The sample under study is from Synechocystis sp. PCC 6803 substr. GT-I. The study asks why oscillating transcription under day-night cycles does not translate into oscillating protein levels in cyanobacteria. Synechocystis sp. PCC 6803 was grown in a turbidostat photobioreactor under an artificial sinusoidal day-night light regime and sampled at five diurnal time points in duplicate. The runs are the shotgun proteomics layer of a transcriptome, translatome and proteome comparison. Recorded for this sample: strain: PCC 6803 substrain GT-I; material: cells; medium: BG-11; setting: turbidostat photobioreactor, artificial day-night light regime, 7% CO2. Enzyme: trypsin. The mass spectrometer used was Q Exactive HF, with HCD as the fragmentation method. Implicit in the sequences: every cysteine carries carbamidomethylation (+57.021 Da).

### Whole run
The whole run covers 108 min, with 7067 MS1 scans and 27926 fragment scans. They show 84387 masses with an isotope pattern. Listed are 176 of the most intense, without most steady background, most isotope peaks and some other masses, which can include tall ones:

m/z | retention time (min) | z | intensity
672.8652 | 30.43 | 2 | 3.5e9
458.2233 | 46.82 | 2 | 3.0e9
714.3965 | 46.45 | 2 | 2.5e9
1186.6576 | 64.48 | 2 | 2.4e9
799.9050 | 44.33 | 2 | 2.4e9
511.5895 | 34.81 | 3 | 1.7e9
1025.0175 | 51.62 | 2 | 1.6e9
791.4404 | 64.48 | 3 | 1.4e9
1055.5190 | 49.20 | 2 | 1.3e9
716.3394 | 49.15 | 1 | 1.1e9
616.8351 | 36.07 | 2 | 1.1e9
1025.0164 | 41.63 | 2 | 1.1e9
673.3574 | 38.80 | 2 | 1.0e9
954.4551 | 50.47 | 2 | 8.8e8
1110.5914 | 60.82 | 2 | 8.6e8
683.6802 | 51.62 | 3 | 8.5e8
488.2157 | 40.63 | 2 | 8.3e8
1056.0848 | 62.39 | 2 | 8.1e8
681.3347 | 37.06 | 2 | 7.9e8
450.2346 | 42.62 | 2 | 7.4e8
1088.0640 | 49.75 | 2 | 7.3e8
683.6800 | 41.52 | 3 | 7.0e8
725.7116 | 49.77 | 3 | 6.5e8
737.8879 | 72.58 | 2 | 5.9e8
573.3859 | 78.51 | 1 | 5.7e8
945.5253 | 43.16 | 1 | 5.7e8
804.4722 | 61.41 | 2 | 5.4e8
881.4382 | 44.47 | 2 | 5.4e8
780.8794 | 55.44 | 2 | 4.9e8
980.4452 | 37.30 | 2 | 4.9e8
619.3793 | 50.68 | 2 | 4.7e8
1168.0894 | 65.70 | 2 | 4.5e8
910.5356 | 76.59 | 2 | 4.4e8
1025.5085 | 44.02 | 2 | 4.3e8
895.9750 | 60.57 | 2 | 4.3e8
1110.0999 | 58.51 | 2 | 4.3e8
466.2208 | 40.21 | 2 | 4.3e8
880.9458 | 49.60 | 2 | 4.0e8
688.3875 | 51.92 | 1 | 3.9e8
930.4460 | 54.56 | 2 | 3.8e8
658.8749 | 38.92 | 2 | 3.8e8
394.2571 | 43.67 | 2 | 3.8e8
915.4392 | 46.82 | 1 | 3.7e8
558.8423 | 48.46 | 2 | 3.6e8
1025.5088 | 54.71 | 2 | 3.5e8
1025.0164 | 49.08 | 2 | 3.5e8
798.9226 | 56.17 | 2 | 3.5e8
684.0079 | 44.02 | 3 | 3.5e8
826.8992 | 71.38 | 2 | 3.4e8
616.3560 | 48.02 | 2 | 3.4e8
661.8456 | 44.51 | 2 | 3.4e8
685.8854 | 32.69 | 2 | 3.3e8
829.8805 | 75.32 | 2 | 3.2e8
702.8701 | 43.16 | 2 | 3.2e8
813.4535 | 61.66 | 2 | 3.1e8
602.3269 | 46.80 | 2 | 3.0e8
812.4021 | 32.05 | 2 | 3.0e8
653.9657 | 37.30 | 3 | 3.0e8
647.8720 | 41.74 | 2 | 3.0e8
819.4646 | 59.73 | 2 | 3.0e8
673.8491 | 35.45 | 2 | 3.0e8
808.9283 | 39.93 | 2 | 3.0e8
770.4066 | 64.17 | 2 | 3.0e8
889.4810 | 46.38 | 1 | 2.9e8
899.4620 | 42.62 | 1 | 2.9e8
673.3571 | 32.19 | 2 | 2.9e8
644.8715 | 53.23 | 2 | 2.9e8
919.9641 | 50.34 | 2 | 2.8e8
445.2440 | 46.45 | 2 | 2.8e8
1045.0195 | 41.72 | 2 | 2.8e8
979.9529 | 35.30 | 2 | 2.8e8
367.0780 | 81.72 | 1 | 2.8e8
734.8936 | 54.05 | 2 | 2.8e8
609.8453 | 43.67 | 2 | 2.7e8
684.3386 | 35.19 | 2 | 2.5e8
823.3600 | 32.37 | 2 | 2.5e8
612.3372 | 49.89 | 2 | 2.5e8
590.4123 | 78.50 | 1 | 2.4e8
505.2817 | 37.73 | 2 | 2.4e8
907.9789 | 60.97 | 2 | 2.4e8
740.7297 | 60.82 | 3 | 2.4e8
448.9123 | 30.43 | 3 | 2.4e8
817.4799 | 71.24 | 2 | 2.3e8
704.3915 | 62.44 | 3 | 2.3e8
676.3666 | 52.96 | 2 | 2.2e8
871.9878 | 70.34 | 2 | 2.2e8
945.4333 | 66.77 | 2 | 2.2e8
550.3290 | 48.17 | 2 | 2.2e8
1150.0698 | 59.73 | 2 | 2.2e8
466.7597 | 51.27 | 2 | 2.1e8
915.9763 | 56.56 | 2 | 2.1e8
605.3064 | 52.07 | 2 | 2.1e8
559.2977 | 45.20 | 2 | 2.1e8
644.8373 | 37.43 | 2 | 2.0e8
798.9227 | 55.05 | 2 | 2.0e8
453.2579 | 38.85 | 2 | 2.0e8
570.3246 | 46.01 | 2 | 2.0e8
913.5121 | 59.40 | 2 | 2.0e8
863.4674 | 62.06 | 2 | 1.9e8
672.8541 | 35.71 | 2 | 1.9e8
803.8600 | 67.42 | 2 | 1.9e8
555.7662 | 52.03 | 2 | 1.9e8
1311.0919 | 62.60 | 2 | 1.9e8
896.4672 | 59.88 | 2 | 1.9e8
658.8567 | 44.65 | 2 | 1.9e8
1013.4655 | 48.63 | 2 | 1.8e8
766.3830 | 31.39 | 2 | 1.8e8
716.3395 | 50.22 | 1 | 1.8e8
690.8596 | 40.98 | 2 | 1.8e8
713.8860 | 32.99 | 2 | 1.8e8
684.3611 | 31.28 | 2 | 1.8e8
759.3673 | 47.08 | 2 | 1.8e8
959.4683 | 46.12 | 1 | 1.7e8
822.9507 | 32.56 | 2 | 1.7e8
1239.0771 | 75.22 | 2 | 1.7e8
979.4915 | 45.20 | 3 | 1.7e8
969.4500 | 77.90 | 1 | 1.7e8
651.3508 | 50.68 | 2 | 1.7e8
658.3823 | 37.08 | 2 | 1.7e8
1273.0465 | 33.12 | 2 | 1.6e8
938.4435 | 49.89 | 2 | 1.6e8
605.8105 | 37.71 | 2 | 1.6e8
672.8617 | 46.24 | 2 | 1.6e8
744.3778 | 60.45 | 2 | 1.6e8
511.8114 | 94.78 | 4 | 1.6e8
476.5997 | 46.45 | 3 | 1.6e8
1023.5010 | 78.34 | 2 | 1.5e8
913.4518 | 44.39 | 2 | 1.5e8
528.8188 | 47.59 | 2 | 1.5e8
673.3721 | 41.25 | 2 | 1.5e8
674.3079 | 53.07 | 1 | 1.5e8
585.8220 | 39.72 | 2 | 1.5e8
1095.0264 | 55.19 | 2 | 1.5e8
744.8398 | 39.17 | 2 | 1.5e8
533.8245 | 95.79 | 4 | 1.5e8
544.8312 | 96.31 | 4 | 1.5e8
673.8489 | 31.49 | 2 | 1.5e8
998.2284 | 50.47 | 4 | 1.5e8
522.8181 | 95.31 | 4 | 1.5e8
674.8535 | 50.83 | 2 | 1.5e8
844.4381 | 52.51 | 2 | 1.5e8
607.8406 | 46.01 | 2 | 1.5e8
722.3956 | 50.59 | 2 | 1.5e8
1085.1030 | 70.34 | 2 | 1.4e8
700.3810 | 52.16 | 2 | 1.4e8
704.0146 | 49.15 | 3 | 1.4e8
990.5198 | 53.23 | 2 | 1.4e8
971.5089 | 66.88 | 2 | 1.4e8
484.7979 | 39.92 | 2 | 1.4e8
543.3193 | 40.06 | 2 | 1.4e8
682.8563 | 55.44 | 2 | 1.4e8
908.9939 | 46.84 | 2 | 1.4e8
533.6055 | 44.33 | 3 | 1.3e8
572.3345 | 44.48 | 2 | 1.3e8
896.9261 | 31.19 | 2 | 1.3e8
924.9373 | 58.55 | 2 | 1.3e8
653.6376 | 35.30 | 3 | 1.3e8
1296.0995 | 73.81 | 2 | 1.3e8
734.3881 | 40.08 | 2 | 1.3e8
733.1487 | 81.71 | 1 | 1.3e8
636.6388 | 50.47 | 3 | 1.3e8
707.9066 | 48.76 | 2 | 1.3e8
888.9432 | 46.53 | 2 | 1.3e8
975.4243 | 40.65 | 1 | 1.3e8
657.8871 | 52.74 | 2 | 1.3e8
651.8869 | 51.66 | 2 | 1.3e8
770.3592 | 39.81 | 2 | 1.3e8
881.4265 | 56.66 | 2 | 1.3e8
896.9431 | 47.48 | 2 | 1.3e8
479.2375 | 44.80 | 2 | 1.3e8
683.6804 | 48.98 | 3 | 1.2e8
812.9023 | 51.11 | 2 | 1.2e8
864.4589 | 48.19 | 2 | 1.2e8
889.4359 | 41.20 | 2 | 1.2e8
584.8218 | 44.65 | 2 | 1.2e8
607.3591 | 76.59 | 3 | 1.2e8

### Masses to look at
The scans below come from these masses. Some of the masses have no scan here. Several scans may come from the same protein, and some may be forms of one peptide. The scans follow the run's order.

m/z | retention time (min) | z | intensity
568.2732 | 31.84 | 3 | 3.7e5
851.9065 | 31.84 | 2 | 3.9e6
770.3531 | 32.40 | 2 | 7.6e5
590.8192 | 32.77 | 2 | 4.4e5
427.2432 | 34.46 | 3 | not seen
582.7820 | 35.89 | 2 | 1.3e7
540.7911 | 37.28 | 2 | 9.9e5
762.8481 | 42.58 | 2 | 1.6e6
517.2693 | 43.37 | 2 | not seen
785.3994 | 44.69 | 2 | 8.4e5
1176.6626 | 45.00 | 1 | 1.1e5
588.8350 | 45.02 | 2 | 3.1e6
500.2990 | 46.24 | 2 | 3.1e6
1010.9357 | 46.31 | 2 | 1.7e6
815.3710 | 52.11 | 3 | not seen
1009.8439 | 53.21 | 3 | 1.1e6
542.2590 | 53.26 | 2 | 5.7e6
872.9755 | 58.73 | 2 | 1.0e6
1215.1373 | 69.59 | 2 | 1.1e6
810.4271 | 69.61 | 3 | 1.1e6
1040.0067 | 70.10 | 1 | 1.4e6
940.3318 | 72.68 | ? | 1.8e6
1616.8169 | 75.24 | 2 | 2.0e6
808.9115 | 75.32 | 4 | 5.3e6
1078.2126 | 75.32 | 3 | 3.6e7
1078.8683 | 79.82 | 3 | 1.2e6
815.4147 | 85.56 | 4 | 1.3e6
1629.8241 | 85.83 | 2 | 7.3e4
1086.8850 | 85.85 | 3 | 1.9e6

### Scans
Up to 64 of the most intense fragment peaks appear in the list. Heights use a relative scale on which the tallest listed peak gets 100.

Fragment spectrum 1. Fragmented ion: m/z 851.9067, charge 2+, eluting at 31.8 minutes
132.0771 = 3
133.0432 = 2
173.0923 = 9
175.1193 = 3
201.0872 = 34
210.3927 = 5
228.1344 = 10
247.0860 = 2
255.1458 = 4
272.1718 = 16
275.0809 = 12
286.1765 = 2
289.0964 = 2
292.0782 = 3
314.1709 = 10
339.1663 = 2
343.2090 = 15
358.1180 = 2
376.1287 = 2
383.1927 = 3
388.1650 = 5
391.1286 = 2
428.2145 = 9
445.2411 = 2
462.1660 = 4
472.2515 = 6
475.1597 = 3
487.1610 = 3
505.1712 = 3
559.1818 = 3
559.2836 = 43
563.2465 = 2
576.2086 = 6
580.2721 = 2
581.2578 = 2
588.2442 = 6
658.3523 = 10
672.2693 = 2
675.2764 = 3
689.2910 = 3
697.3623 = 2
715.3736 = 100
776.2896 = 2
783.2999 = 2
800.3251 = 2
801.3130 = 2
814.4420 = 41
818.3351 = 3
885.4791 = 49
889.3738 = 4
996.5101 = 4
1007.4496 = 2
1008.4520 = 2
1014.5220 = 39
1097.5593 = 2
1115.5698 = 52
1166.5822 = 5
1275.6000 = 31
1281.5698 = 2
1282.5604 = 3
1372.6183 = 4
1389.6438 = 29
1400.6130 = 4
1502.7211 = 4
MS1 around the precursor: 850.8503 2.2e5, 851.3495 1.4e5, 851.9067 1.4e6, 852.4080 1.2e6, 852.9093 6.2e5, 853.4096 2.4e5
Peak assignments:
175.12	y1
272.17	y2
343.21	y3
472.25	y4
559.28	y5
658.35	y6
715.37	y7
814.44	y8
885.48	y9
1014.52	y10
1115.57	y11
1275.60	y12
1389.64	y13
1502.72	y14
201.09	b2
314.17	b3
428.21	b4
588.24	b5
689.29	b6
818.34	b7
889.37	b8
255.15	y2-17
697.36	y7-18
996.51	y10-18
1097.56	y11-18
1372.62	y13-17
672.27	b6-17
800.33	b7-18
801.31	b7-17
173.09	a2
286.18	a3
228.13	internal IN
247.09	internal NC-28
275.08	internal NC
358.12	internal NCT-18
376.13	internal NCT
388.17	internal INC
391.13	internal CTE
462.17	internal CTEA
505.17	internal NCTE
133.04	immonium C(cam)
Plausible peptides:
#1 AEINCTEAVGVSEAPR	0.99
From: Hydrogenase large subunit (hoxH, P74018)

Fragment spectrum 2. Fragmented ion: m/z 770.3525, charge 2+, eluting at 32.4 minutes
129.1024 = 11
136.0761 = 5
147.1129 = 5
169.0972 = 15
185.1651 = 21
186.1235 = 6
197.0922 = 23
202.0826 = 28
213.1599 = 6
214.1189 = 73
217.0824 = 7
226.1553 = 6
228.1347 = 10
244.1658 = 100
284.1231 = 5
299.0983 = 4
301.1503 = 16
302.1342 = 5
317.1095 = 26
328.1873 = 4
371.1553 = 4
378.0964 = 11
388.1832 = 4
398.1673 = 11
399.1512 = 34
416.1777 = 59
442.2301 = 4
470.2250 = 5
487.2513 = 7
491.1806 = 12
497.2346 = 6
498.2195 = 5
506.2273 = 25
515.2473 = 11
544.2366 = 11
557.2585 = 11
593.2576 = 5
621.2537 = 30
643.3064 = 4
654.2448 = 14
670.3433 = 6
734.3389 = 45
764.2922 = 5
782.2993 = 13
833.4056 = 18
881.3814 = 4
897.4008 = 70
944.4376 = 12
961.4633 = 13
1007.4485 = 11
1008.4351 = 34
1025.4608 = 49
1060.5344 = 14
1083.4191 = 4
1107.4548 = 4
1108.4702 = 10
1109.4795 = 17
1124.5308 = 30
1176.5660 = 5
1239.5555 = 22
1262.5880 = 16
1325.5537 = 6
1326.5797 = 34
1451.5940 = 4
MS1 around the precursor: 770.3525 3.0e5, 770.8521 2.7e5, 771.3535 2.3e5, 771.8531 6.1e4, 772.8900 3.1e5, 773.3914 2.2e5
Peak assignments:
147.11	y1
244.17	y2
506.23	y4
621.25	y5
734.34	y6
897.40	y7
1025.46	y8
1124.53	y9
1239.56	y10
1326.58	y11
214.12	b2
301.15	b3
416.18	b4
515.25	b5
643.31	b6
129.10	y1-18
226.16	y2-18
442.23	y4-64
557.26	y5-64
670.34	y6-64
833.41	y7-64
961.46	y8-64
1007.45	y8-18
1008.44	y8-17
1060.53	y9-64
1262.59	y11-64
197.09	b2-17
284.12	b3-17
398.17	b4-18
399.15	b4-17
497.23	b5-18
498.22	b5-17
186.12	a2
388.18	a4
487.25	a5
202.08	internal NS
228.13	internal VQ
299.10	internal NSD-18
302.13	internal SDV
317.11	internal NSD
378.10	internal DM[Oxidation]D
491.18	internal LDM[Oxidation]D
136.08	immonium Y
Plausible peptides:
#1 VNSDVQYLDM[Oxidation]DPK	0.99
From: 3-amino-5-hydroxybenzoic acid synthase (slr1140, P73264)

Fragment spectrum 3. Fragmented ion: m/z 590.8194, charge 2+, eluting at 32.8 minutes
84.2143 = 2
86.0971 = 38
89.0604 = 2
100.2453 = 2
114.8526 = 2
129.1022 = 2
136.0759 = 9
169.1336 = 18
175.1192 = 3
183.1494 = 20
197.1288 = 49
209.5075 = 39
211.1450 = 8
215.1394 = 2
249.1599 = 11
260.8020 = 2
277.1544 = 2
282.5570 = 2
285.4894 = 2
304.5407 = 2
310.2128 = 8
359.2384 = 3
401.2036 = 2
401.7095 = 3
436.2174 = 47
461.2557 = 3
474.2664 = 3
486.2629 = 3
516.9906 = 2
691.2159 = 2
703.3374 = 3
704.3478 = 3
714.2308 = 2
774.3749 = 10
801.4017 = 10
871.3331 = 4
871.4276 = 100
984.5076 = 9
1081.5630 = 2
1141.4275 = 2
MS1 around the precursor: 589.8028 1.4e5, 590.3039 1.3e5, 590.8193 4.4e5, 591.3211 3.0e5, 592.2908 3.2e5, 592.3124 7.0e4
Peak assignments:
175.12	y1
359.24	y3
474.27	y4
703.34	y6
774.37	y7
871.43	y8
436.22	y8^2+
984.51	y9
1081.56	y10
197.13	b2
310.21	b3
169.13	a2
183.15	internal PI-28
211.15	internal PI
86.10	immonium L/I
Plausible peptides:
#1 VPIPANDDAIR	0.99
From: Small ribosomal subunit protein uS2 (rpsB, P74071)

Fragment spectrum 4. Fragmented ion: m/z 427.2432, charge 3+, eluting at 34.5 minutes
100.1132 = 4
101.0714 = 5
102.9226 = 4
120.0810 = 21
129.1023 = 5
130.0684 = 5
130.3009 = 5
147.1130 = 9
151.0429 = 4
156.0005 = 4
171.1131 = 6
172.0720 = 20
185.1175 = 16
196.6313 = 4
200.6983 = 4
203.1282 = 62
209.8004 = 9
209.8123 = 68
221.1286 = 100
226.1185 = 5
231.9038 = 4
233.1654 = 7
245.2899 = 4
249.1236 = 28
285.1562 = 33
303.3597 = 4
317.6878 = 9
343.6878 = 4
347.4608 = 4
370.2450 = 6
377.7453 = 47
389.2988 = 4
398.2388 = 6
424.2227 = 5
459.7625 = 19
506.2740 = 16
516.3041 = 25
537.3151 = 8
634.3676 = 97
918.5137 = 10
Peak assignments:
147.11	y1
537.32	y4
634.37	y5
317.69	y5^2+
918.51	y8
459.76	y8^2+
516.30	y9^2+
249.12	b2
129.10	y1-18
221.13	a2
171.11	internal IG
172.07	internal GN
285.16	internal IGN
398.24	internal IGNL
120.08	immonium F
Plausible peptides:
#1 TFIGNLPAYRK	0.99
From: Photosystem I reaction center subunit XI (psaL, P37277)

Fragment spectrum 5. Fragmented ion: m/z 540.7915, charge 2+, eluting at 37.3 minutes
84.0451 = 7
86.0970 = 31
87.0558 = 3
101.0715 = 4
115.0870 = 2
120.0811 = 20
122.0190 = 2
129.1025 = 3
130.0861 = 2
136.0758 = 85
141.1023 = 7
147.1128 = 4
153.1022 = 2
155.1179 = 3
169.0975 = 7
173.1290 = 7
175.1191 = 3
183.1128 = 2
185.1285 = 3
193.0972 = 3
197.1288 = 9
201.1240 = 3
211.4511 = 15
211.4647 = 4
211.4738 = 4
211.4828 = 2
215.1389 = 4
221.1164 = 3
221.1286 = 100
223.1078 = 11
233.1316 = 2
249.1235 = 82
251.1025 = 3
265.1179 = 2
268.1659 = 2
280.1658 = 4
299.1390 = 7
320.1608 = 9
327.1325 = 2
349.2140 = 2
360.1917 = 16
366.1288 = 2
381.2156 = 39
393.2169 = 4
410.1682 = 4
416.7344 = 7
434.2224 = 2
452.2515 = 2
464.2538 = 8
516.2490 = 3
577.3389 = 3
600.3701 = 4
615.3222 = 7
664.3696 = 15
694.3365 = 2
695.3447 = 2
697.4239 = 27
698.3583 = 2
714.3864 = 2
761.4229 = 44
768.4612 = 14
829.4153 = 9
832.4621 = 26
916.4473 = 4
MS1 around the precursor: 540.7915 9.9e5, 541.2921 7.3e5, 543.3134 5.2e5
Peak assignments:
147.11	y1
393.22	y3
464.25	y4
577.34	y5
664.37	y6
761.42	y7
381.22	y7^2+
832.46	y8
416.73	y8^2+
249.12	b2
320.16	b3
129.10	y1-18
130.09	y1-17
600.37	y6-64
697.42	y7-64
349.21	y7-64^2+
768.46	y8-64
221.13	a2
141.10	internal AP-28
169.10	internal AP
173.13	internal SL-28
183.11	internal SL-18
185.13	internal LA
201.12	internal SL
516.25	internal PSLAM[Oxidation]
615.32	internal PSLAM[Oxidation]V
86.10	immonium L/I
120.08	immonium F
Plausible peptides:
#1 TFAPSLAM[Oxidation]VK	0.99
From: 3-amino-5-hydroxybenzoic acid synthase (slr1140, P73264)

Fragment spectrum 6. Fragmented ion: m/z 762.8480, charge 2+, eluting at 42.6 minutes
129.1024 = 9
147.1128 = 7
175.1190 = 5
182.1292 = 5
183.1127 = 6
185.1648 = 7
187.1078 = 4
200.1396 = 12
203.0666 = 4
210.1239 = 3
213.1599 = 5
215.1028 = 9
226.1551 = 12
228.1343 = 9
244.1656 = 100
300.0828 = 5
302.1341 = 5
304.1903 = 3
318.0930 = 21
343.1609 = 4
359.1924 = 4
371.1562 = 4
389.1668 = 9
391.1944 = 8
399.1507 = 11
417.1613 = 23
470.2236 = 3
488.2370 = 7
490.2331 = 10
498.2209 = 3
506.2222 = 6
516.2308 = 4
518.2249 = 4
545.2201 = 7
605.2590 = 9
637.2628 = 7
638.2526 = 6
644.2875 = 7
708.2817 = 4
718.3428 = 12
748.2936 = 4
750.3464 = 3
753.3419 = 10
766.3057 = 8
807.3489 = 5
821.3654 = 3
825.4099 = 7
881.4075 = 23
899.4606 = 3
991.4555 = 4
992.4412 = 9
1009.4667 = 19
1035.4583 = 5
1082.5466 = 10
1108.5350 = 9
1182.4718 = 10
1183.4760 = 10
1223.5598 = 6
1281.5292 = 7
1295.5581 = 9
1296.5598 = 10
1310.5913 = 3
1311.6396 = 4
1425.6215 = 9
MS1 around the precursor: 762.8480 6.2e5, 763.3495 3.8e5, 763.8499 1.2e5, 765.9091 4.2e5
Peak assignments:
147.11	y1
244.17	y2
359.19	y3
490.23	y4
605.26	y5
718.34	y6
881.41	y7
1009.47	y8
1108.54	y9
1223.56	y10
1310.59	y11
1425.62	y12
215.10	b2
302.13	b3
417.16	b4
516.23	b5
644.29	b6
807.35	b7
1035.46	b9
1281.53	b11
129.10	y1-18
226.16	y2-18
991.46	y8-18
992.44	y8-17
399.15	b4-18
498.22	b5-18
187.11	a2
389.17	a4
488.24	a5
200.14	internal VQ-28
203.07	internal N[Deamidated]S
228.13	internal VQ
300.08	internal N[Deamidated]SD-18
318.09	internal N[Deamidated]SD
343.16	internal DVQ
391.19	internal VQY
506.22	internal DVQY
Plausible peptides:
#1 VN[Deamidated]SDVQYLDMDPK	0.99
From: 3-amino-5-hydroxybenzoic acid synthase (slr1140, P73264)

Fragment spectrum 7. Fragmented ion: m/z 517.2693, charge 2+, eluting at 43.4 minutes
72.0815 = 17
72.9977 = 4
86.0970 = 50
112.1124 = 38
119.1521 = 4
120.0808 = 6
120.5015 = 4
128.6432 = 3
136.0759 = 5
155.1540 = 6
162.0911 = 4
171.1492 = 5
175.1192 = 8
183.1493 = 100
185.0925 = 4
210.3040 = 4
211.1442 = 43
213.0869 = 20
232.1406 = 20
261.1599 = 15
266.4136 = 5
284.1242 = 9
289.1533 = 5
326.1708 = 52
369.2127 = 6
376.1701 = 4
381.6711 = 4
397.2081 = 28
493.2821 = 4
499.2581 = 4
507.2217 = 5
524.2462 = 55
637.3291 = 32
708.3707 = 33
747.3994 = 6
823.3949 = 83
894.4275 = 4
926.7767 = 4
Peak assignments:
175.12	y1
232.14	y2
524.25	y4
637.33	y5
708.37	y6
823.39	y7
894.43	y8
211.14	b2
326.17	b3
397.21	b4
507.22	y4-17
112.11	a1
183.15	a2
369.21	a4
86.10	immonium L/I
136.08	immonium Y
Plausible peptides:
#1 [Delta:H(2)C(2)]-LADAIYEGR	0.90
From: Small ribosomal subunit protein uS2 (rpsB, P74071)

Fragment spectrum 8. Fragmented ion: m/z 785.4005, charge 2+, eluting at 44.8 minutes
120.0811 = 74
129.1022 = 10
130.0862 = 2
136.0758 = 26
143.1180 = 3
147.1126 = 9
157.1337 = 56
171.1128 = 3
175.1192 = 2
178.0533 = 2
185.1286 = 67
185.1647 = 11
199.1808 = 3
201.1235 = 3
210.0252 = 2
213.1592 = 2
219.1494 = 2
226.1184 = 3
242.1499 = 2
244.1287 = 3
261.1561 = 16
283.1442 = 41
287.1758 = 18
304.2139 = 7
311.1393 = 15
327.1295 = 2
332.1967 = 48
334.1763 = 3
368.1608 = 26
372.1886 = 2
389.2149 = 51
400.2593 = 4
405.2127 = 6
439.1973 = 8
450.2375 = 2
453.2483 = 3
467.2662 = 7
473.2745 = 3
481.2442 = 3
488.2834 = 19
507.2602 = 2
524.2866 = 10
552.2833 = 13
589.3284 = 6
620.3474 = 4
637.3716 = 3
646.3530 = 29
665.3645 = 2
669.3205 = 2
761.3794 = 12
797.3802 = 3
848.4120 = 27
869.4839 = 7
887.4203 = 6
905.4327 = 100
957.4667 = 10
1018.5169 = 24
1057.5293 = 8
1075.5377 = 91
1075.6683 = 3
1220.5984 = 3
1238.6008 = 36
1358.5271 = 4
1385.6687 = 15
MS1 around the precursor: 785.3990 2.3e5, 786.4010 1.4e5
Peak assignments:
147.11	y1
261.16	y2
389.21	y4
488.28	y5
589.33	y6
646.35	y7
761.38	y8
848.41	y9
905.43	y10
1018.52	y11
1075.54	y12
1385.67	y14
185.13	b2
332.20	b3
552.28	b5
665.36	b6
1238.60	b13
129.10	y1-18
130.09	y1-17
244.13	y2-17
372.19	y4-17
887.42	y10-18
1057.53	y12-18
1220.60	b13-18
157.13	a2
524.29	a5
637.37	a6
143.12	internal GL-28
171.11	internal GL
201.12	internal TV
283.14	internal FY-28
311.14	internal FY
334.18	internal YGL
368.16	internal FYG
481.24	internal IFYG
120.08	immonium F
136.08	immonium Y
Plausible peptides:
#1 AIFYGLGSDGTVGANK	0.99
From: Putative pyruvate-flavodoxin oxidoreductase (nifJ, P52965)

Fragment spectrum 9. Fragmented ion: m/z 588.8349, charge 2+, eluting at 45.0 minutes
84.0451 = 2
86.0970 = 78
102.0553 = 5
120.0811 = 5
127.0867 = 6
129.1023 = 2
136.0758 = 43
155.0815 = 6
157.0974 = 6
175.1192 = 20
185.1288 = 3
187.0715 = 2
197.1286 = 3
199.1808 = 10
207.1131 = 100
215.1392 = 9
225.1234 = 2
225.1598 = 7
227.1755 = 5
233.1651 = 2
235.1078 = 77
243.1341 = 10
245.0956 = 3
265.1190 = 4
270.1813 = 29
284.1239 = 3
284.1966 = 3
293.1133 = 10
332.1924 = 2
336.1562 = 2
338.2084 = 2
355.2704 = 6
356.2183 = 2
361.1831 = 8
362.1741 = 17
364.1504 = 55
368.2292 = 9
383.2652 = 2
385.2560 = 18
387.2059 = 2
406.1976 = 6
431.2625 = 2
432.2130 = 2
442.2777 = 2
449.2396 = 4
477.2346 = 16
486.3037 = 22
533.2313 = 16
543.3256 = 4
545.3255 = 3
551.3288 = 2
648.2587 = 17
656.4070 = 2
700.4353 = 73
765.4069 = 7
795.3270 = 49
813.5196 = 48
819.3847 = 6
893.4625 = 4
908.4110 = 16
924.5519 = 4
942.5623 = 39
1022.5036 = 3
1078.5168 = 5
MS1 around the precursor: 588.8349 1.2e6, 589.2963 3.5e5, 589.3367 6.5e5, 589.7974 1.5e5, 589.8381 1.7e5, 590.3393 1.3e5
Peak assignments:
175.12	y1
385.26	y3
486.30	y4
700.44	y6
813.52	y7
942.56	y8
235.11	b2
364.15	b3
477.23	b4
368.23	y3-17
924.55	y8-18
207.11	a2
336.16	a3
449.24	a4
197.13	internal IT-18
199.18	internal LI-28
215.14	internal IT
225.12	internal EL-18
227.18	internal LI
243.13	internal EL
265.12	internal YE-28
293.11	internal YE
338.21	internal ELI-18
356.22	internal ELI
406.20	internal YEL
84.05	immonium E-18
86.10	immonium L/I
102.06	immonium E
136.08	immonium Y
Plausible peptides:
#1 AYELITTPLR	0.99
From: 3-amino-5-hydroxybenzoic acid synthase (slr1140, P73264)

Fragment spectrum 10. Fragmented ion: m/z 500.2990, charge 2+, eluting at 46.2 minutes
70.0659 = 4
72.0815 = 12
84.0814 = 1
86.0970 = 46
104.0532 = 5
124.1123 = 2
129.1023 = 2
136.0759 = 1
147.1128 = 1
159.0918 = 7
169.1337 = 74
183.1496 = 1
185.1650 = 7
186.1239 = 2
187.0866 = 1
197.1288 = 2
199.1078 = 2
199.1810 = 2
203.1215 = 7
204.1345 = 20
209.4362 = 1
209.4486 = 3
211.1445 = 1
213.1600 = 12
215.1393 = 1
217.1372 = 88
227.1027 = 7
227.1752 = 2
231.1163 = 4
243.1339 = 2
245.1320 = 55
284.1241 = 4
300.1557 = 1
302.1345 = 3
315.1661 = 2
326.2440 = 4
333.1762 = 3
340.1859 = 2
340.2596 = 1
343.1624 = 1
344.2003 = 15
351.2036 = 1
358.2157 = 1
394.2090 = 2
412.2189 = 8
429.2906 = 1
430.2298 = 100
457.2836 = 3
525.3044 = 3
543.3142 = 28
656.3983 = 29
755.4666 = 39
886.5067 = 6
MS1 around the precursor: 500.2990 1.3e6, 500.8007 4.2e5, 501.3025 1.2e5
Peak assignments:
147.11	y1
204.13	y2
333.18	y3
430.23	y4
543.31	y5
656.40	y6
755.47	y7
886.51	y8
245.13	b2
344.20	b3
457.28	b4
129.10	y1-18
186.12	y2-18
315.17	y3-18
412.22	y4-18
525.30	y5-18
217.14	a2
429.29	a4
183.15	internal LP-28
185.17	internal VL-28
199.11	internal PE-28
199.18	internal LL-28
203.12	internal MV-28
211.14	internal LP
213.16	internal VL
227.10	internal PE
227.18	internal LL
231.12	internal MV
284.12	internal PEG
326.24	internal VLL
340.19	internal LPE
70.07	immonium P
72.08	immonium V
84.08	immonium K-17
86.10	immonium L/I
104.05	immonium M
Plausible peptides:
#1 LMVLLPEGK	0.99
From: 3-amino-5-hydroxybenzoic acid synthase (slr1140, P73264)

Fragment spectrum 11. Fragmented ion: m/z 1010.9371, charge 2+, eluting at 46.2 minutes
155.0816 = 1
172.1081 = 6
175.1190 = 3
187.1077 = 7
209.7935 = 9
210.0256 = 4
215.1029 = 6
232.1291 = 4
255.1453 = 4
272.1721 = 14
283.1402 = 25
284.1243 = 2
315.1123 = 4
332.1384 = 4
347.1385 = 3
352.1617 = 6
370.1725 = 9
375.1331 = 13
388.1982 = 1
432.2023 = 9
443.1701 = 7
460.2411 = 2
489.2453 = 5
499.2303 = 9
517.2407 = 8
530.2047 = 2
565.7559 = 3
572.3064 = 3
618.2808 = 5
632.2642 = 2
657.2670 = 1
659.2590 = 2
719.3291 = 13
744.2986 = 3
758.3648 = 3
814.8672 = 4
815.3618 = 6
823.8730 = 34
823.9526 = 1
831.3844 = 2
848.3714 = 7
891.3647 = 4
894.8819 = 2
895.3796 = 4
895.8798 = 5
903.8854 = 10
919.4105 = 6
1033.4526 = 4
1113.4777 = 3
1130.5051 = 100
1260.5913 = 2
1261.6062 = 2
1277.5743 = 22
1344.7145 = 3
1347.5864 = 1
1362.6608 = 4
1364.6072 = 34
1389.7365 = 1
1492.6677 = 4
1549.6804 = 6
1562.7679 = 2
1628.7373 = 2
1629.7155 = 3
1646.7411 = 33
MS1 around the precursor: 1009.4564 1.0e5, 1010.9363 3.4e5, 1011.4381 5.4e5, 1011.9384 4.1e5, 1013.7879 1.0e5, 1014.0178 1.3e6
Peak assignments:
175.12	y1
272.17	y2
432.20	y3
618.28	y4
719.33	y5
848.37	y6
919.41	y7
1033.45	y8
1130.51	y9
565.76	y9^2+
1277.57	y10
1364.61	y11
1492.67	y12
1549.68	y13
1646.74	y14
823.87	y14^2+
903.89	y15^2+
215.10	b2
375.13	b3
657.27	b6
744.30	b7
891.36	b8
255.15	y2-17
1113.48	y9-17
1347.59	y11-17
1628.74	y14-18
1629.72	y14-17
814.87	y14-18^2+
815.36	y14-17^2+
894.88	y15-18^2+
895.38	y15-17^2+
187.11	a2
347.14	a3
155.08	internal PG
283.14	internal PGQ
315.11	internal CPG
370.17	internal PGQS
443.17	internal CPGQ
517.24	internal PGQSF
895.88	y15-17^2+ 13C
Plausible peptides:
#1 DVCPGQSFPNAETWCPR	0.99
From: 3-amino-5-hydroxybenzoic acid synthase (slr1140, P73264)

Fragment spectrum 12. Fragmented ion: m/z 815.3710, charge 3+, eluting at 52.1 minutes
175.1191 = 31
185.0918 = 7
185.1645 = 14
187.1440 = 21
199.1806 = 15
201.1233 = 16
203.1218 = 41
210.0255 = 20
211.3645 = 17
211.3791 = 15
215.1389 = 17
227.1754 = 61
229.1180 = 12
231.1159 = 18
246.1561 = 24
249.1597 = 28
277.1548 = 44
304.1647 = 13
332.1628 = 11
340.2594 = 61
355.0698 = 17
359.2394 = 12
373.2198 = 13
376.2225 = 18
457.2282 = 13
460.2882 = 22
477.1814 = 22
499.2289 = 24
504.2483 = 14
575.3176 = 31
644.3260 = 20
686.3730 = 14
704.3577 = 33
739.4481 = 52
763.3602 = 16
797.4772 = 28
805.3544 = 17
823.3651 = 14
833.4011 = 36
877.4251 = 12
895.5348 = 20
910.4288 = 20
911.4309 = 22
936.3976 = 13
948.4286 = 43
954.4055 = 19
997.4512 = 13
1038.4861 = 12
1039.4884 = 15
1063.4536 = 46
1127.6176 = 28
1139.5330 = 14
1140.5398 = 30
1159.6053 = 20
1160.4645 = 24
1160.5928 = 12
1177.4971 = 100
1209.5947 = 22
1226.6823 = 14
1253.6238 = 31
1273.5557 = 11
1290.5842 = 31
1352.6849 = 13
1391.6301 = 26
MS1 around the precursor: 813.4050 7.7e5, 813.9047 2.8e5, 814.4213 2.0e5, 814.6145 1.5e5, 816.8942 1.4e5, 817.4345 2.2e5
Peak assignments:
175.12	y1
246.16	y2
359.24	y3
460.29	y4
575.32	y5
704.36	y6
833.40	y7
948.43	y8
1063.45	y9
1177.50	y10
1290.58	y11
1391.63	y12
231.12	b2
332.16	b3
823.37	b8
954.41	b9
1160.46	y10-17
1273.56	y11-17
997.45	y18-18^2+
805.35	b8-18
936.40	b9-18
203.12	a2
187.14	internal TL-28
201.12	internal VT
215.14	internal TL
Plausible peptides:
#1 VMTTFEGGMVTLNDDEEDTIAR	0.99
From: 3-amino-5-hydroxybenzoic acid synthase (slr1140, P73264)

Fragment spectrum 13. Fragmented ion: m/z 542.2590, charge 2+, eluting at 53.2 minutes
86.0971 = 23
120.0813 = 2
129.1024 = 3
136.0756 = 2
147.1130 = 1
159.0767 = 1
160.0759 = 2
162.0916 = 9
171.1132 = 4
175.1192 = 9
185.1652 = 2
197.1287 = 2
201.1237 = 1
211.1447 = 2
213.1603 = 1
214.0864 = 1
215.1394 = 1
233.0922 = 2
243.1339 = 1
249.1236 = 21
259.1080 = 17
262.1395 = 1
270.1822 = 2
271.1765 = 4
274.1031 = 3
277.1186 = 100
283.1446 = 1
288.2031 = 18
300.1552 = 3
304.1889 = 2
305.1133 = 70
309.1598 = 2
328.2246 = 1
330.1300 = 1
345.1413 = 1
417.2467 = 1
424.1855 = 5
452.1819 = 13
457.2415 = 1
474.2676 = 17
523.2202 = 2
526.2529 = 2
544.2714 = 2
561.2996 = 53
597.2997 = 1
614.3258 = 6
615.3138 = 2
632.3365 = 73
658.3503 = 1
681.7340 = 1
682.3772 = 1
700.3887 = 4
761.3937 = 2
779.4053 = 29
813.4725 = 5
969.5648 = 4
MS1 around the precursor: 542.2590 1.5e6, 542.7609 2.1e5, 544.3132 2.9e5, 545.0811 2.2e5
Peak assignments:
175.12	y1
288.20	y2
474.27	y4
424.19	b3
271.18	y2-17
457.24	y4-17
162.09	a1
86.10	immonium L/I
136.08	immonium Y
Plausible peptides:
#1 [Delta:H(2)C(2)]-YAYEGADIR	0.50
#2 another sequence or form	0.50
From: Slr5078 protein (slr5078, Q6ZEQ2), if the peptide is right

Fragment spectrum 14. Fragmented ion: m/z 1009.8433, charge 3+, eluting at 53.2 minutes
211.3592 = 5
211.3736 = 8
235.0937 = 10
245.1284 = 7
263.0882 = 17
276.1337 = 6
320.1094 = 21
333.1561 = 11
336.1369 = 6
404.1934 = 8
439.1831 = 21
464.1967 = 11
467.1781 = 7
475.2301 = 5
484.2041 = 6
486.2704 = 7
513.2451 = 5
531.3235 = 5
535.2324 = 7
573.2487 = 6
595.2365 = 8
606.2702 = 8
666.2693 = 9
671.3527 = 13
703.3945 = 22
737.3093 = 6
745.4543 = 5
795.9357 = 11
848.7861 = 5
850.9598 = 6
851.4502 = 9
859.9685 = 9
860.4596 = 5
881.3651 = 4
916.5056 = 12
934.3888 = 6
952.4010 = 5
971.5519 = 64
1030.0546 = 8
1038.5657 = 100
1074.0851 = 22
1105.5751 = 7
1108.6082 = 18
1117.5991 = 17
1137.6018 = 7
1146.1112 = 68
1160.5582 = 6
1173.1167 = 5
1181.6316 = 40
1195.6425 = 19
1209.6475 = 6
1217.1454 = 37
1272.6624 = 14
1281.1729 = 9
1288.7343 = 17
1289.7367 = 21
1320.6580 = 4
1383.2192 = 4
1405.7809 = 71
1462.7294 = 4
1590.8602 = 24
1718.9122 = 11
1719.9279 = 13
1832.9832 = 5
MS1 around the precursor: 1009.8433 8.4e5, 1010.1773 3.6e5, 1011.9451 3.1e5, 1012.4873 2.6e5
Peak assignments:
531.32	y5
745.45	y7
971.55	y9
1108.61	y10
1195.64	y11
1405.78	y13
703.39	y13^2+
1590.86	y15
795.94	y15^2+
1718.91	y16
859.97	y16^2+
916.51	y17^2+
1038.57	y19^2+
1074.09	y20^2+
1117.60	y21^2+
1146.11	y22^2+
1181.63	y23^2+
1217.15	y24^2+
1281.17	y25^2+
1383.22	y27^2+
263.09	b2
320.11	b3
467.18	b4
595.24	b5
666.27	b6
737.31	b7
881.37	b9
952.40	b10
850.96	y16-18^2+
851.45	y16-17^2+
1030.05	y19-17^2+
1137.60	y22-17^2+
1173.12	y23-17^2+
1272.66	y25-17^2+
934.39	b10-18
235.09	a2
439.18	a4
245.13	internal PF
276.13	internal FQ
333.16	internal GFQ
336.14	internal MGF
404.19	internal GFQA
464.20	internal MGFQ
486.27	internal PFIQ
671.35	internal PFIQGQ
1719.93	y16 13C
Plausible peptides:
#1 MMGFQAAGSAPFIQGQPISHPETLATAIR	0.99
From: Threonine synthase (thrC, P74193)

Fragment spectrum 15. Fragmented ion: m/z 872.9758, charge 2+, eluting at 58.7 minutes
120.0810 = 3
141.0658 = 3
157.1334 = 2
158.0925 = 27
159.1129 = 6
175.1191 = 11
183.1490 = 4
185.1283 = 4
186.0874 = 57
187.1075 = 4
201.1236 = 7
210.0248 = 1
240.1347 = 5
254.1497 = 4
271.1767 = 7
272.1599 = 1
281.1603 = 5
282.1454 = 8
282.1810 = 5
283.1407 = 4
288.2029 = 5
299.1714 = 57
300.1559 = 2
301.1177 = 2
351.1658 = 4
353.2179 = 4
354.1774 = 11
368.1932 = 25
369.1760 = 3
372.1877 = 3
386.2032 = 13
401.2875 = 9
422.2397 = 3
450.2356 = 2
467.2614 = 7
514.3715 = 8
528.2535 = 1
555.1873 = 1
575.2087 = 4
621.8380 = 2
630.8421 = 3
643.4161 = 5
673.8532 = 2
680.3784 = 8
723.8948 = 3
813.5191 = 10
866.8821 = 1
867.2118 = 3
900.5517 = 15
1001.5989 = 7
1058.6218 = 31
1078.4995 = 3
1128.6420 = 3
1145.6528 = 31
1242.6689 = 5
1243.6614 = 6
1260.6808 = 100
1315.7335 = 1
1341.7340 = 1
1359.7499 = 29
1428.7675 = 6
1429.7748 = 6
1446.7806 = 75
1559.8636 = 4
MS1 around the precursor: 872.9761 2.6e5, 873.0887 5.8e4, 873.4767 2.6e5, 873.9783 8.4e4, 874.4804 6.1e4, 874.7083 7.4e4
Peak assignments:
175.12	y1
288.20	y2
401.29	y3
514.37	y4
643.42	y5
813.52	y7
900.55	y8
1001.60	y9
1058.62	y10
1145.65	y11
1260.68	y12
630.84	y12^2+
1359.75	y13
680.38	y13^2+
1446.78	y14
723.89	y14^2+
1559.86	y15
186.09	b2
299.17	b3
386.20	b4
1242.67	y12-18
1243.66	y12-17
621.84	y12-18^2+
1341.73	y13-18
1428.77	y14-18
281.16	b3-18
282.15	b3-17
368.19	b4-18
369.18	b4-17
467.26	b5-18
158.09	a2
271.18	a3
157.13	internal AI-28
159.11	internal SV-28
185.13	internal AI
187.11	internal SV
201.12	internal IS
254.15	internal AIS-18
272.16	internal AIS
300.16	internal GLE
1429.77	y14-18 13C
Plausible peptides:
#1 NAISVN[Deamidated]SGTSGLEILLR	0.99
From: 3-amino-5-hydroxybenzoic acid synthase (slr1140, P73264)

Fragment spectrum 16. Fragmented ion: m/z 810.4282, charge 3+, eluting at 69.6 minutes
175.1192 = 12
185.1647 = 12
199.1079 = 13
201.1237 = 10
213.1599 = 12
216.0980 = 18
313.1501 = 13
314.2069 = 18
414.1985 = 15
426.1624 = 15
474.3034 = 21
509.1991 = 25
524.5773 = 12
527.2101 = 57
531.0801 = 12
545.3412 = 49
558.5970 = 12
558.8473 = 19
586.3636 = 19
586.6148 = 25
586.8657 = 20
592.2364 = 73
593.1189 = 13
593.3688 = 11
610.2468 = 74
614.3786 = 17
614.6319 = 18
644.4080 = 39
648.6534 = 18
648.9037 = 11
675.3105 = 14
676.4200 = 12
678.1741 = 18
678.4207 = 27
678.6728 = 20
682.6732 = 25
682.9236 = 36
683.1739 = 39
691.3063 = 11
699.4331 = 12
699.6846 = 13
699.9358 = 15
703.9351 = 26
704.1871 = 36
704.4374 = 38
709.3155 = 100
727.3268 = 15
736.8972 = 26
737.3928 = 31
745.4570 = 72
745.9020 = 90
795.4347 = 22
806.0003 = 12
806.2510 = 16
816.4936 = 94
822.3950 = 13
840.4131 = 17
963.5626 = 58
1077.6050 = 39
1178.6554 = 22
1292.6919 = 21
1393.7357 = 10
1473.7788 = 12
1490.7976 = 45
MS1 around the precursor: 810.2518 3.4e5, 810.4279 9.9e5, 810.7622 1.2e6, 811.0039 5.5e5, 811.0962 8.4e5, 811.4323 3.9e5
Peak assignments:
175.12	y1
474.30	y4
545.34	y5
644.41	y6
745.46	y7
816.49	y8
963.56	y9
1077.61	y10
1178.66	y11
1292.69	y12
1393.74	y13
1490.80	y14
745.90	y14^2+
795.43	y15^2+
426.16	b4
527.21	b5
727.33	b7
840.41	b8
1473.78	y14-17
736.90	y14-18^2+
737.39	y14-17^2+
509.20	b5-18
610.25	b6-18
709.32	b7-18
822.40	b8-18
185.16	internal VL-28
199.11	internal PT
201.12	internal TV
213.16	internal VL
216.10	internal NT
313.15	internal PTN
314.21	internal TVL
414.20	internal PTNT
675.31	internal PTNTNF
Plausible peptides:
#1 [Gln->pyro-Glu]-QAENTTVLVPTNTNFATVASVLR	0.99
From: 3-amino-5-hydroxybenzoic acid synthase (slr1140, P73264)

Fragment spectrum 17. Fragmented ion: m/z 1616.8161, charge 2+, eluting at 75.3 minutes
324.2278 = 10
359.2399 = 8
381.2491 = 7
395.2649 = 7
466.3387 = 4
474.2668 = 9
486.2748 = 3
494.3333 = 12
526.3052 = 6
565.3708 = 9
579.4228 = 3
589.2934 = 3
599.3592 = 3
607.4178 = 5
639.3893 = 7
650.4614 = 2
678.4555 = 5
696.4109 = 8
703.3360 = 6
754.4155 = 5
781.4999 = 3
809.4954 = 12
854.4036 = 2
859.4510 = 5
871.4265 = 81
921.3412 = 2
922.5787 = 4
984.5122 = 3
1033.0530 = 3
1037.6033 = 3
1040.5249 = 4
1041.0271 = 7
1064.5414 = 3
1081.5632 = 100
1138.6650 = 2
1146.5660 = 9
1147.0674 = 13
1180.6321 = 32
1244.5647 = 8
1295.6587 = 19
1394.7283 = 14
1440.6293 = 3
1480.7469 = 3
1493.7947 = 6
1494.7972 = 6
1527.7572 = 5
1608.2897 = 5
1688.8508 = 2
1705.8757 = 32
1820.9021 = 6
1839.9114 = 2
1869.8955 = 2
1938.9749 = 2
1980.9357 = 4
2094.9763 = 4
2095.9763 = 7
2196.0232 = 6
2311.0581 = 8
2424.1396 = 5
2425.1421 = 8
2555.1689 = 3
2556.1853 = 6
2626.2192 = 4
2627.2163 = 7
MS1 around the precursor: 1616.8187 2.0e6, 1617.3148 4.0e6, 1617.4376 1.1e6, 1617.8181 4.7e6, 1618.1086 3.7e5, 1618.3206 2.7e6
Against scan 3, the neutral mass is about 2051.99 Da heavier. Shared peaks include that scan's y3, y4, y6, y8, y9 and y10.
Peak assignments:
359.24	y3
474.27	y4
589.29	y5
703.34	y6
871.43	y8
984.51	y9
1081.56	y10
1180.63	y11
1295.66	y12
1394.73	y13
1493.79	y14
1705.88	y16
1820.90	y17
1980.94	y18
2094.98	y19
2196.02	y20
2311.06	y21
2424.14	y22
2555.17	y23
2626.22	y24
381.25	b4
494.33	b5
607.42	b6
678.46	b7
809.50	b8
922.58	b9
1037.60	b10
1527.76	b14
854.40	y8-17
1064.54	y10-17
1688.85	y16-17
466.34	a5
579.42	a6
650.46	a7
781.50	a8
1608.29	precursor-17^2+
324.23	internal IPI
395.26	internal PIIA
526.31	internal PIIAM
639.39	internal PIIAML
1494.80	y14 13C
2095.98	y19 13C
2425.14	y22 13C
2556.19	y23 13C
2627.22	y24 13C
Plausible peptides:
#1 LGIPIIAMLDTNCDPDVVDVPIPANDDAIR	0.99
From: Small ribosomal subunit protein uS2 (rpsB, P74071)

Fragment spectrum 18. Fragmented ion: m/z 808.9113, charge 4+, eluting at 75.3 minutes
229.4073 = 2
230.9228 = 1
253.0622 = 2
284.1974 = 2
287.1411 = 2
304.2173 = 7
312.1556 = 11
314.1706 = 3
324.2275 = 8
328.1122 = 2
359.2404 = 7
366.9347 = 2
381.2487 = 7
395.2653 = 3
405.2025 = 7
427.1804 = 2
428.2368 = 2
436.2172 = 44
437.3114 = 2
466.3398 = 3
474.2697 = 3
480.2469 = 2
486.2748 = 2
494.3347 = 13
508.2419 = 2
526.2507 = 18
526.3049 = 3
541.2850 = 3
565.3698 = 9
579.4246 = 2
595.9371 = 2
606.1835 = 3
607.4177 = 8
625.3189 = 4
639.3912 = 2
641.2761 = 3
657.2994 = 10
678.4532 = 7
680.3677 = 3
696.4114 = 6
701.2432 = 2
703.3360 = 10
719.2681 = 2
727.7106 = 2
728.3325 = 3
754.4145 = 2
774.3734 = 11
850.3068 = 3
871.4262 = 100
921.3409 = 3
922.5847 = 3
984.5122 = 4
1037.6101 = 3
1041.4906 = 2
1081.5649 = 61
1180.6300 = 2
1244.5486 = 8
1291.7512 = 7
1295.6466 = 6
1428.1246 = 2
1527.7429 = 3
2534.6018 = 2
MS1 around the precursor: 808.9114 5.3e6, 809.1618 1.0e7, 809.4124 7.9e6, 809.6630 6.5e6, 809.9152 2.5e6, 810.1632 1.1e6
Same neutral mass as scan 17, in a different charge state and at about the same time. The peaks in common include that scan's y3, y4, y6, y8, y9, y10, y11 and y12.
Peak assignments:
359.24	y3
474.27	y4
703.34	y6
774.37	y7
871.43	y8
436.22	y8^2+
984.51	y9
1081.56	y10
541.29	y10^2+
1180.63	y11
1295.65	y12
284.20	b3
381.25	b4
494.33	b5
607.42	b6
678.45	b7
922.58	b9
1037.61	b10
1527.74	b14
466.34	a5
579.42	a6
312.16	internal PDV
314.17	internal DVV
324.23	internal IPI
328.11	internal DPD
395.27	internal PIIA
427.18	internal DPDV
437.31	internal IPII
526.25	internal PDVVD
526.30	internal PIIAM
625.32	internal PDVVDV
639.39	internal PIIAML
Plausible peptides:
#1 LGIPIIAMLDTNCDPDVVDVPIPANDDAIR	0.99
From: Small ribosomal subunit protein uS2 (rpsB, P74071)

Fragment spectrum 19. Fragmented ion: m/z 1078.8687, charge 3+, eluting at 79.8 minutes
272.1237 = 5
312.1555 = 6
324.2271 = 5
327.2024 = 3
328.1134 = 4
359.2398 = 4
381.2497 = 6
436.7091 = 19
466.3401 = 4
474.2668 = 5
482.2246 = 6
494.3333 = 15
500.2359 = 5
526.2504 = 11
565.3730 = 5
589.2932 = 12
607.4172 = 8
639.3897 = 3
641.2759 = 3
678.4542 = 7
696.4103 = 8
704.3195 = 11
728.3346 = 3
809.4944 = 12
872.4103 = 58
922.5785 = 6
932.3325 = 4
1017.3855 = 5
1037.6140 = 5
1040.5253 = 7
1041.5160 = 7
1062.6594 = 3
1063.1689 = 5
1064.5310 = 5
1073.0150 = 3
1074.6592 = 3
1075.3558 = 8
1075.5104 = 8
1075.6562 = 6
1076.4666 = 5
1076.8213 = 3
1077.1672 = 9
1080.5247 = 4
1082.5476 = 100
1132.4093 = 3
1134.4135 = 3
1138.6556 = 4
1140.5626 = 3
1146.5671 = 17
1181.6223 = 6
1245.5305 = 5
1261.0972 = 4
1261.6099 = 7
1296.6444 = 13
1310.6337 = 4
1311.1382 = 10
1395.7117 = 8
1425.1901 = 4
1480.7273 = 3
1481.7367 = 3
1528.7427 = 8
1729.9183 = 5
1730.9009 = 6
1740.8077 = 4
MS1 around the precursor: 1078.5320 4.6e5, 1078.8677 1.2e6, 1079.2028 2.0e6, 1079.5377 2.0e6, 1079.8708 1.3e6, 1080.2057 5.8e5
Against scan 17, this peptide measures about 1.97 Da heavier. Shared peaks include that scan's b6, b7, b8, b9, b10, y3, y4 and y5.
Peak assignments:
359.24	y3
474.27	y4
589.29	y5
704.32	y6
872.41	y8
436.71	y8^2+
1082.55	y10
1181.62	y11
1296.64	y12
1395.71	y13
381.25	b4
494.33	b5
607.42	b6
678.45	b7
809.49	b8
922.58	b9
1037.61	b10
1138.66	b11
1528.74	b14
1740.81	b16
1064.53	y10-18
466.34	a5
312.16	internal PDV
324.23	internal IPI
328.11	internal DPD
526.25	internal PDVVD
639.39	internal PIIAML
Plausible peptides:
#1 LGIPIIAMLDTN[Deamidated]CDPDVVDVPIPAN[Deamidated]DDAIR	0.95
From: Small ribosomal subunit protein uS2 (rpsB, P74071)

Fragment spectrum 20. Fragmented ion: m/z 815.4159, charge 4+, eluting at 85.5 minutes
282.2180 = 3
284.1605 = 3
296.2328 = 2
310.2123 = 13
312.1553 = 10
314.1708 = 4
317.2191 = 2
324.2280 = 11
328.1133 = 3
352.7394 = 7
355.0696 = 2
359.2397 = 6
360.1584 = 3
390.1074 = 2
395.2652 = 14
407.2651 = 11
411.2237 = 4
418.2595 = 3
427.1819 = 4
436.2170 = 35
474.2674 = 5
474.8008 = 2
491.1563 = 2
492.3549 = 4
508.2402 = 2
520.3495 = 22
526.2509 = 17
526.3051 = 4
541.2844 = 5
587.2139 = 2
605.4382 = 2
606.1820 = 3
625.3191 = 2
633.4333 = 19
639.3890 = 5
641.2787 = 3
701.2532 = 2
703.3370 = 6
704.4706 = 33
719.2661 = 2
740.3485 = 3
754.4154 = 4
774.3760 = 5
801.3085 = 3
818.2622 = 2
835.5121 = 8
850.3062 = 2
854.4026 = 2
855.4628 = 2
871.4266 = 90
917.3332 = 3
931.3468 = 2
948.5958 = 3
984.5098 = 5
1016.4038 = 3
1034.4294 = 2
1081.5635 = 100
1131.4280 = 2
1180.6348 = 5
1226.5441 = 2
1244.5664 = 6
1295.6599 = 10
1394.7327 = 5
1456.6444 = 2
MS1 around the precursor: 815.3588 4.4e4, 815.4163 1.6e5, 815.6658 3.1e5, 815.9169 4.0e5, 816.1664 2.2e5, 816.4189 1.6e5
Relative to scan 17, the neutral mass is about 26.02 Da heavier. Shared peaks include that scan's y4, y6, y8, y9, y10, y11, y12 and y13. Shifted by that mass: scan 17's b4 to 407.27, b5 to 520.35, b6 to 633.43, b7 to 704.47, b8 to 835.51.
Peak assignments:
359.24	y3
474.27	y4
703.34	y6
774.38	y7
871.43	y8
436.22	y8^2+
984.51	y9
1081.56	y10
541.28	y10^2+
1180.63	y11
1295.66	y12
1394.73	y13
310.21	b3
407.27	b4
520.35	b5
633.43	b6
704.47	b7
835.51	b8
948.60	b9
854.40	y8-17
282.22	a3
492.35	a5
605.44	a6
312.16	internal PDV
314.17	internal DVV
324.23	internal IPI
328.11	internal DPD
360.16	internal MLD
390.11	internal NCD
395.27	internal PIIA
411.22	internal PDVV
427.18	internal DPDV
491.16	internal DTNC
526.25	internal PDVVD
526.31	internal PIIAM
625.32	internal PDVVDV
639.39	internal PIIAML
Plausible peptides:
#1 [Delta:H(2)C(2)]-LGIPIIAMLDTNCDPDVVDVPIPANDDAIR	0.90
From: Small ribosomal subunit protein uS2 (rpsB, P74071)

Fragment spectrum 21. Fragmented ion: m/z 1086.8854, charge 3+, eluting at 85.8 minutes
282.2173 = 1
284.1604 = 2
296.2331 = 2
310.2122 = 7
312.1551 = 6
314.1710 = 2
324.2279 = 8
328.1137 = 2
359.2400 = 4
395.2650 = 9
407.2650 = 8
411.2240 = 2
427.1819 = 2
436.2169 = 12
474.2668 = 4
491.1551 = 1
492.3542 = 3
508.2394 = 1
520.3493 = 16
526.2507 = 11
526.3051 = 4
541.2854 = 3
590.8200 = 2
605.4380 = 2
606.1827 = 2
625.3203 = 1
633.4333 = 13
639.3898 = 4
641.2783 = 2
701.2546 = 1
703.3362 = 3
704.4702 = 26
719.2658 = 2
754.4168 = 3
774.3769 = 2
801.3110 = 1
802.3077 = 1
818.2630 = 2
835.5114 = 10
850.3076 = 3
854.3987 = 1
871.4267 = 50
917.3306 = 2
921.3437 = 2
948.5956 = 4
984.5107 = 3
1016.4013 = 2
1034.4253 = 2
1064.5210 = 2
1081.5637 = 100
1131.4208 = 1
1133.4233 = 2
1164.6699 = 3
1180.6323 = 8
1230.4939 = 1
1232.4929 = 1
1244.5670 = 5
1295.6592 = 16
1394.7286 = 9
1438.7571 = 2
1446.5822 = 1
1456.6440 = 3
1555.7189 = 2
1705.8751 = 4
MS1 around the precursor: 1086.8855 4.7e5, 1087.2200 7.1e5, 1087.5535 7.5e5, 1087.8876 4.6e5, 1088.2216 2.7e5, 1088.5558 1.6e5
The same neutral mass as scan 20, in a different charge state and at about the same time. Recurring here: that scan's y8, y8^2+, y9, y10, y10^2+, y11, y12 and y13.
Peak assignments:
359.24	y3
474.27	y4
703.34	y6
774.38	y7
871.43	y8
436.22	y8^2+
984.51	y9
1081.56	y10
541.29	y10^2+
1180.63	y11
590.82	y11^2+
1295.66	y12
1394.73	y13
1705.88	y16
310.21	b3
407.27	b4
520.35	b5
633.43	b6
704.47	b7
835.51	b8
948.60	b9
1164.67	b11
854.40	y8-17
282.22	a3
492.35	a5
605.44	a6
312.16	internal PDV
314.17	internal DVV
324.23	internal IPI
328.11	internal DPD
395.27	internal PIIA
411.22	internal PDVV
427.18	internal DPDV
491.16	internal DTNC
526.25	internal PDVVD
526.31	internal PIIAM
625.32	internal PDVVDV
639.39	internal PIIAML
Plausible peptides:
#1 [Delta:H(2)C(2)]-LGIPIIAMLDTNCDPDVVDVPIPANDDAIR	0.90
From: Small ribosomal subunit protein uS2 (rpsB, P74071)

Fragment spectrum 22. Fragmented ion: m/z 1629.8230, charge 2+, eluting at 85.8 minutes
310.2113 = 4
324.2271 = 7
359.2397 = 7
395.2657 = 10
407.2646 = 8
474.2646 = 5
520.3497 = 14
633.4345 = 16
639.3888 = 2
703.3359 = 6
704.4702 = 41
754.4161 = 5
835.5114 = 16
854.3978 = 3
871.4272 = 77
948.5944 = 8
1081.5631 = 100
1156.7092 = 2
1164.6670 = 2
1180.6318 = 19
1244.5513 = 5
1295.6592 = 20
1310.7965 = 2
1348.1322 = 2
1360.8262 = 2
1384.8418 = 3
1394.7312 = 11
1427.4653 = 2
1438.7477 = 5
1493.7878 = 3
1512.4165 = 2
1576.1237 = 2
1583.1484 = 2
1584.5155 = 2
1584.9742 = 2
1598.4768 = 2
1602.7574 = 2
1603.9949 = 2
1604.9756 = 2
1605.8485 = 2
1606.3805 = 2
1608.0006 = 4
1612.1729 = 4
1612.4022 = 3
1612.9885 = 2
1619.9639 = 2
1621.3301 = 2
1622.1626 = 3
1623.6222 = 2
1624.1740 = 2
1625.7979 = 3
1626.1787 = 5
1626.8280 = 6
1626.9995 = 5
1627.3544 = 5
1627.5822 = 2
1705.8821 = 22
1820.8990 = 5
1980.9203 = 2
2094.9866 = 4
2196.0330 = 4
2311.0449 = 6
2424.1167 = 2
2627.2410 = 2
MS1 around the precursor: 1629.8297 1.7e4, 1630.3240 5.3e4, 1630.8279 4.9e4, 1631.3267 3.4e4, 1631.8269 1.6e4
The same neutral mass as scan 21, at another charge and at about the same time. Shared peaks include that scan's y4, y6, y8, y10, y11, y12, y13 and y16.
Peak assignments:
359.24	y3
474.26	y4
703.34	y6
871.43	y8
1081.56	y10
1180.63	y11
1295.66	y12
1394.73	y13
1493.79	y14
1705.88	y16
1820.90	y17
1980.92	y18
2094.99	y19
2196.03	y20
2311.04	y21
2424.12	y22
310.21	b3
407.26	b4
520.35	b5
633.43	b6
704.47	b7
835.51	b8
948.59	b9
1164.67	b11
1438.75	b13
854.40	y8-17
324.23	internal IPI
395.27	internal PIIA
639.39	internal PIIAML
Plausible peptides:
#1 [Delta:H(2)C(2)]-LGIPIIAMLDTNCDPDVVDVPIPANDDAIR	0.90
From: Small ribosomal subunit protein uS2 (rpsB, P74071)

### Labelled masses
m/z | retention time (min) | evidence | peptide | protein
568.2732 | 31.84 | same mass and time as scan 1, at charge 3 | AEINCTEAVGVSEAPR | hoxH
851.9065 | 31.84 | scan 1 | AEINCTEAVGVSEAPR | hoxH
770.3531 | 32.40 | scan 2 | VNSDVQYLDM[Oxidation]DPK | 3-amino-5-hydroxybenzoic acid synthase (P73264)
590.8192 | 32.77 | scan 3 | VPIPANDDAIR | rpsB
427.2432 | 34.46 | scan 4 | TFIGNLPAYRK | psaL
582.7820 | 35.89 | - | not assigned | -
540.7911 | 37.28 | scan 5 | TFAPSLAM[Oxidation]VK | 3-amino-5-hydroxybenzoic acid synthase (P73264)
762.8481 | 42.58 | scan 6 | VN[Deamidated]SDVQYLDMDPK | 3-amino-5-hydroxybenzoic acid synthase (P73264)
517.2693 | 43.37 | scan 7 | [Delta:H(2)C(2)]-LADAIYEGR | rpsB
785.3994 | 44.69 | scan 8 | AIFYGLGSDGTVGANK | nifJ
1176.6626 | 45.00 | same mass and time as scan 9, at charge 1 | AYELITTPLR | 3-amino-5-hydroxybenzoic acid synthase (P73264)
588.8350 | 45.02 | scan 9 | AYELITTPLR | 3-amino-5-hydroxybenzoic acid synthase (P73264)
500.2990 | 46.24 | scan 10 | LMVLLPEGK | 3-amino-5-hydroxybenzoic acid synthase (P73264)
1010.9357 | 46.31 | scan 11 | DVCPGQSFPNAETWCPR | 3-amino-5-hydroxybenzoic acid synthase (P73264)
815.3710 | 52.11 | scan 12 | VMTTFEGGMVTLNDDEEDTIAR | 3-amino-5-hydroxybenzoic acid synthase (P73264)
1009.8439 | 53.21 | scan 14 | MMGFQAAGSAPFIQGQPISHPETLATAIR | thrC
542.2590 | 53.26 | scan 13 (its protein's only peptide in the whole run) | [Delta:H(2)C(2)]-YAYEGADIR (uncertain) | Slr5078 protein (Q6ZEQ2), if the peptide is right (rests on one peptide)
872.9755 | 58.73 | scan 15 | NAISVN[Deamidated]SGTSGLEILLR | 3-amino-5-hydroxybenzoic acid synthase (P73264)
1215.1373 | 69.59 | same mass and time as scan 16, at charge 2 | [Gln->pyro-Glu]-QAENTTVLVPTNTNFATVASVLR | 3-amino-5-hydroxybenzoic acid synthase (P73264)
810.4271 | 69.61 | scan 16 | [Gln->pyro-Glu]-QAENTTVLVPTNTNFATVASVLR | 3-amino-5-hydroxybenzoic acid synthase (P73264)
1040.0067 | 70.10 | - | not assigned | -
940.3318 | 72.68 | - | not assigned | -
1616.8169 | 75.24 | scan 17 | LGIPIIAMLDTNCDPDVVDVPIPANDDAIR | rpsB
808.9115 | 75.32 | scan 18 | LGIPIIAMLDTNCDPDVVDVPIPANDDAIR | rpsB
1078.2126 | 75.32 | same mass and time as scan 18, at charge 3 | LGIPIIAMLDTNCDPDVVDVPIPANDDAIR | rpsB
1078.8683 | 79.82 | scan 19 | LGIPIIAMLDTN[Deamidated]CDPDVVDVPIPAN[Deamidated]DDAIR | rpsB
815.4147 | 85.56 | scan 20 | [Delta:H(2)C(2)]-LGIPIIAMLDTNCDPDVVDVPIPANDDAIR | rpsB
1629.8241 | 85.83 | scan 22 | [Delta:H(2)C(2)]-LGIPIIAMLDTNCDPDVVDVPIPANDDAIR | rpsB
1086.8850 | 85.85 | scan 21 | [Delta:H(2)C(2)]-LGIPIIAMLDTNCDPDVVDVPIPANDDAIR | rpsB

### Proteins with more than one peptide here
- Scans 2, 5, 6, 9, 10, 11, 12, 15 and 16: 8 peptides of 3-amino-5-hydroxybenzoic acid synthase (slr1140, P73264). These scans cover residues 54-70, 73-118, 193-214, 264-273, 293-301 and 334-350 of its 378 residues.
- Scans 3, 7, 17, 18, 19, 20, 21 and 22: 3 peptides of Small ribosomal subunit protein uS2 (rpsB, P74071). These scans cover residues 179-208 and 217-225 of its 269 residues.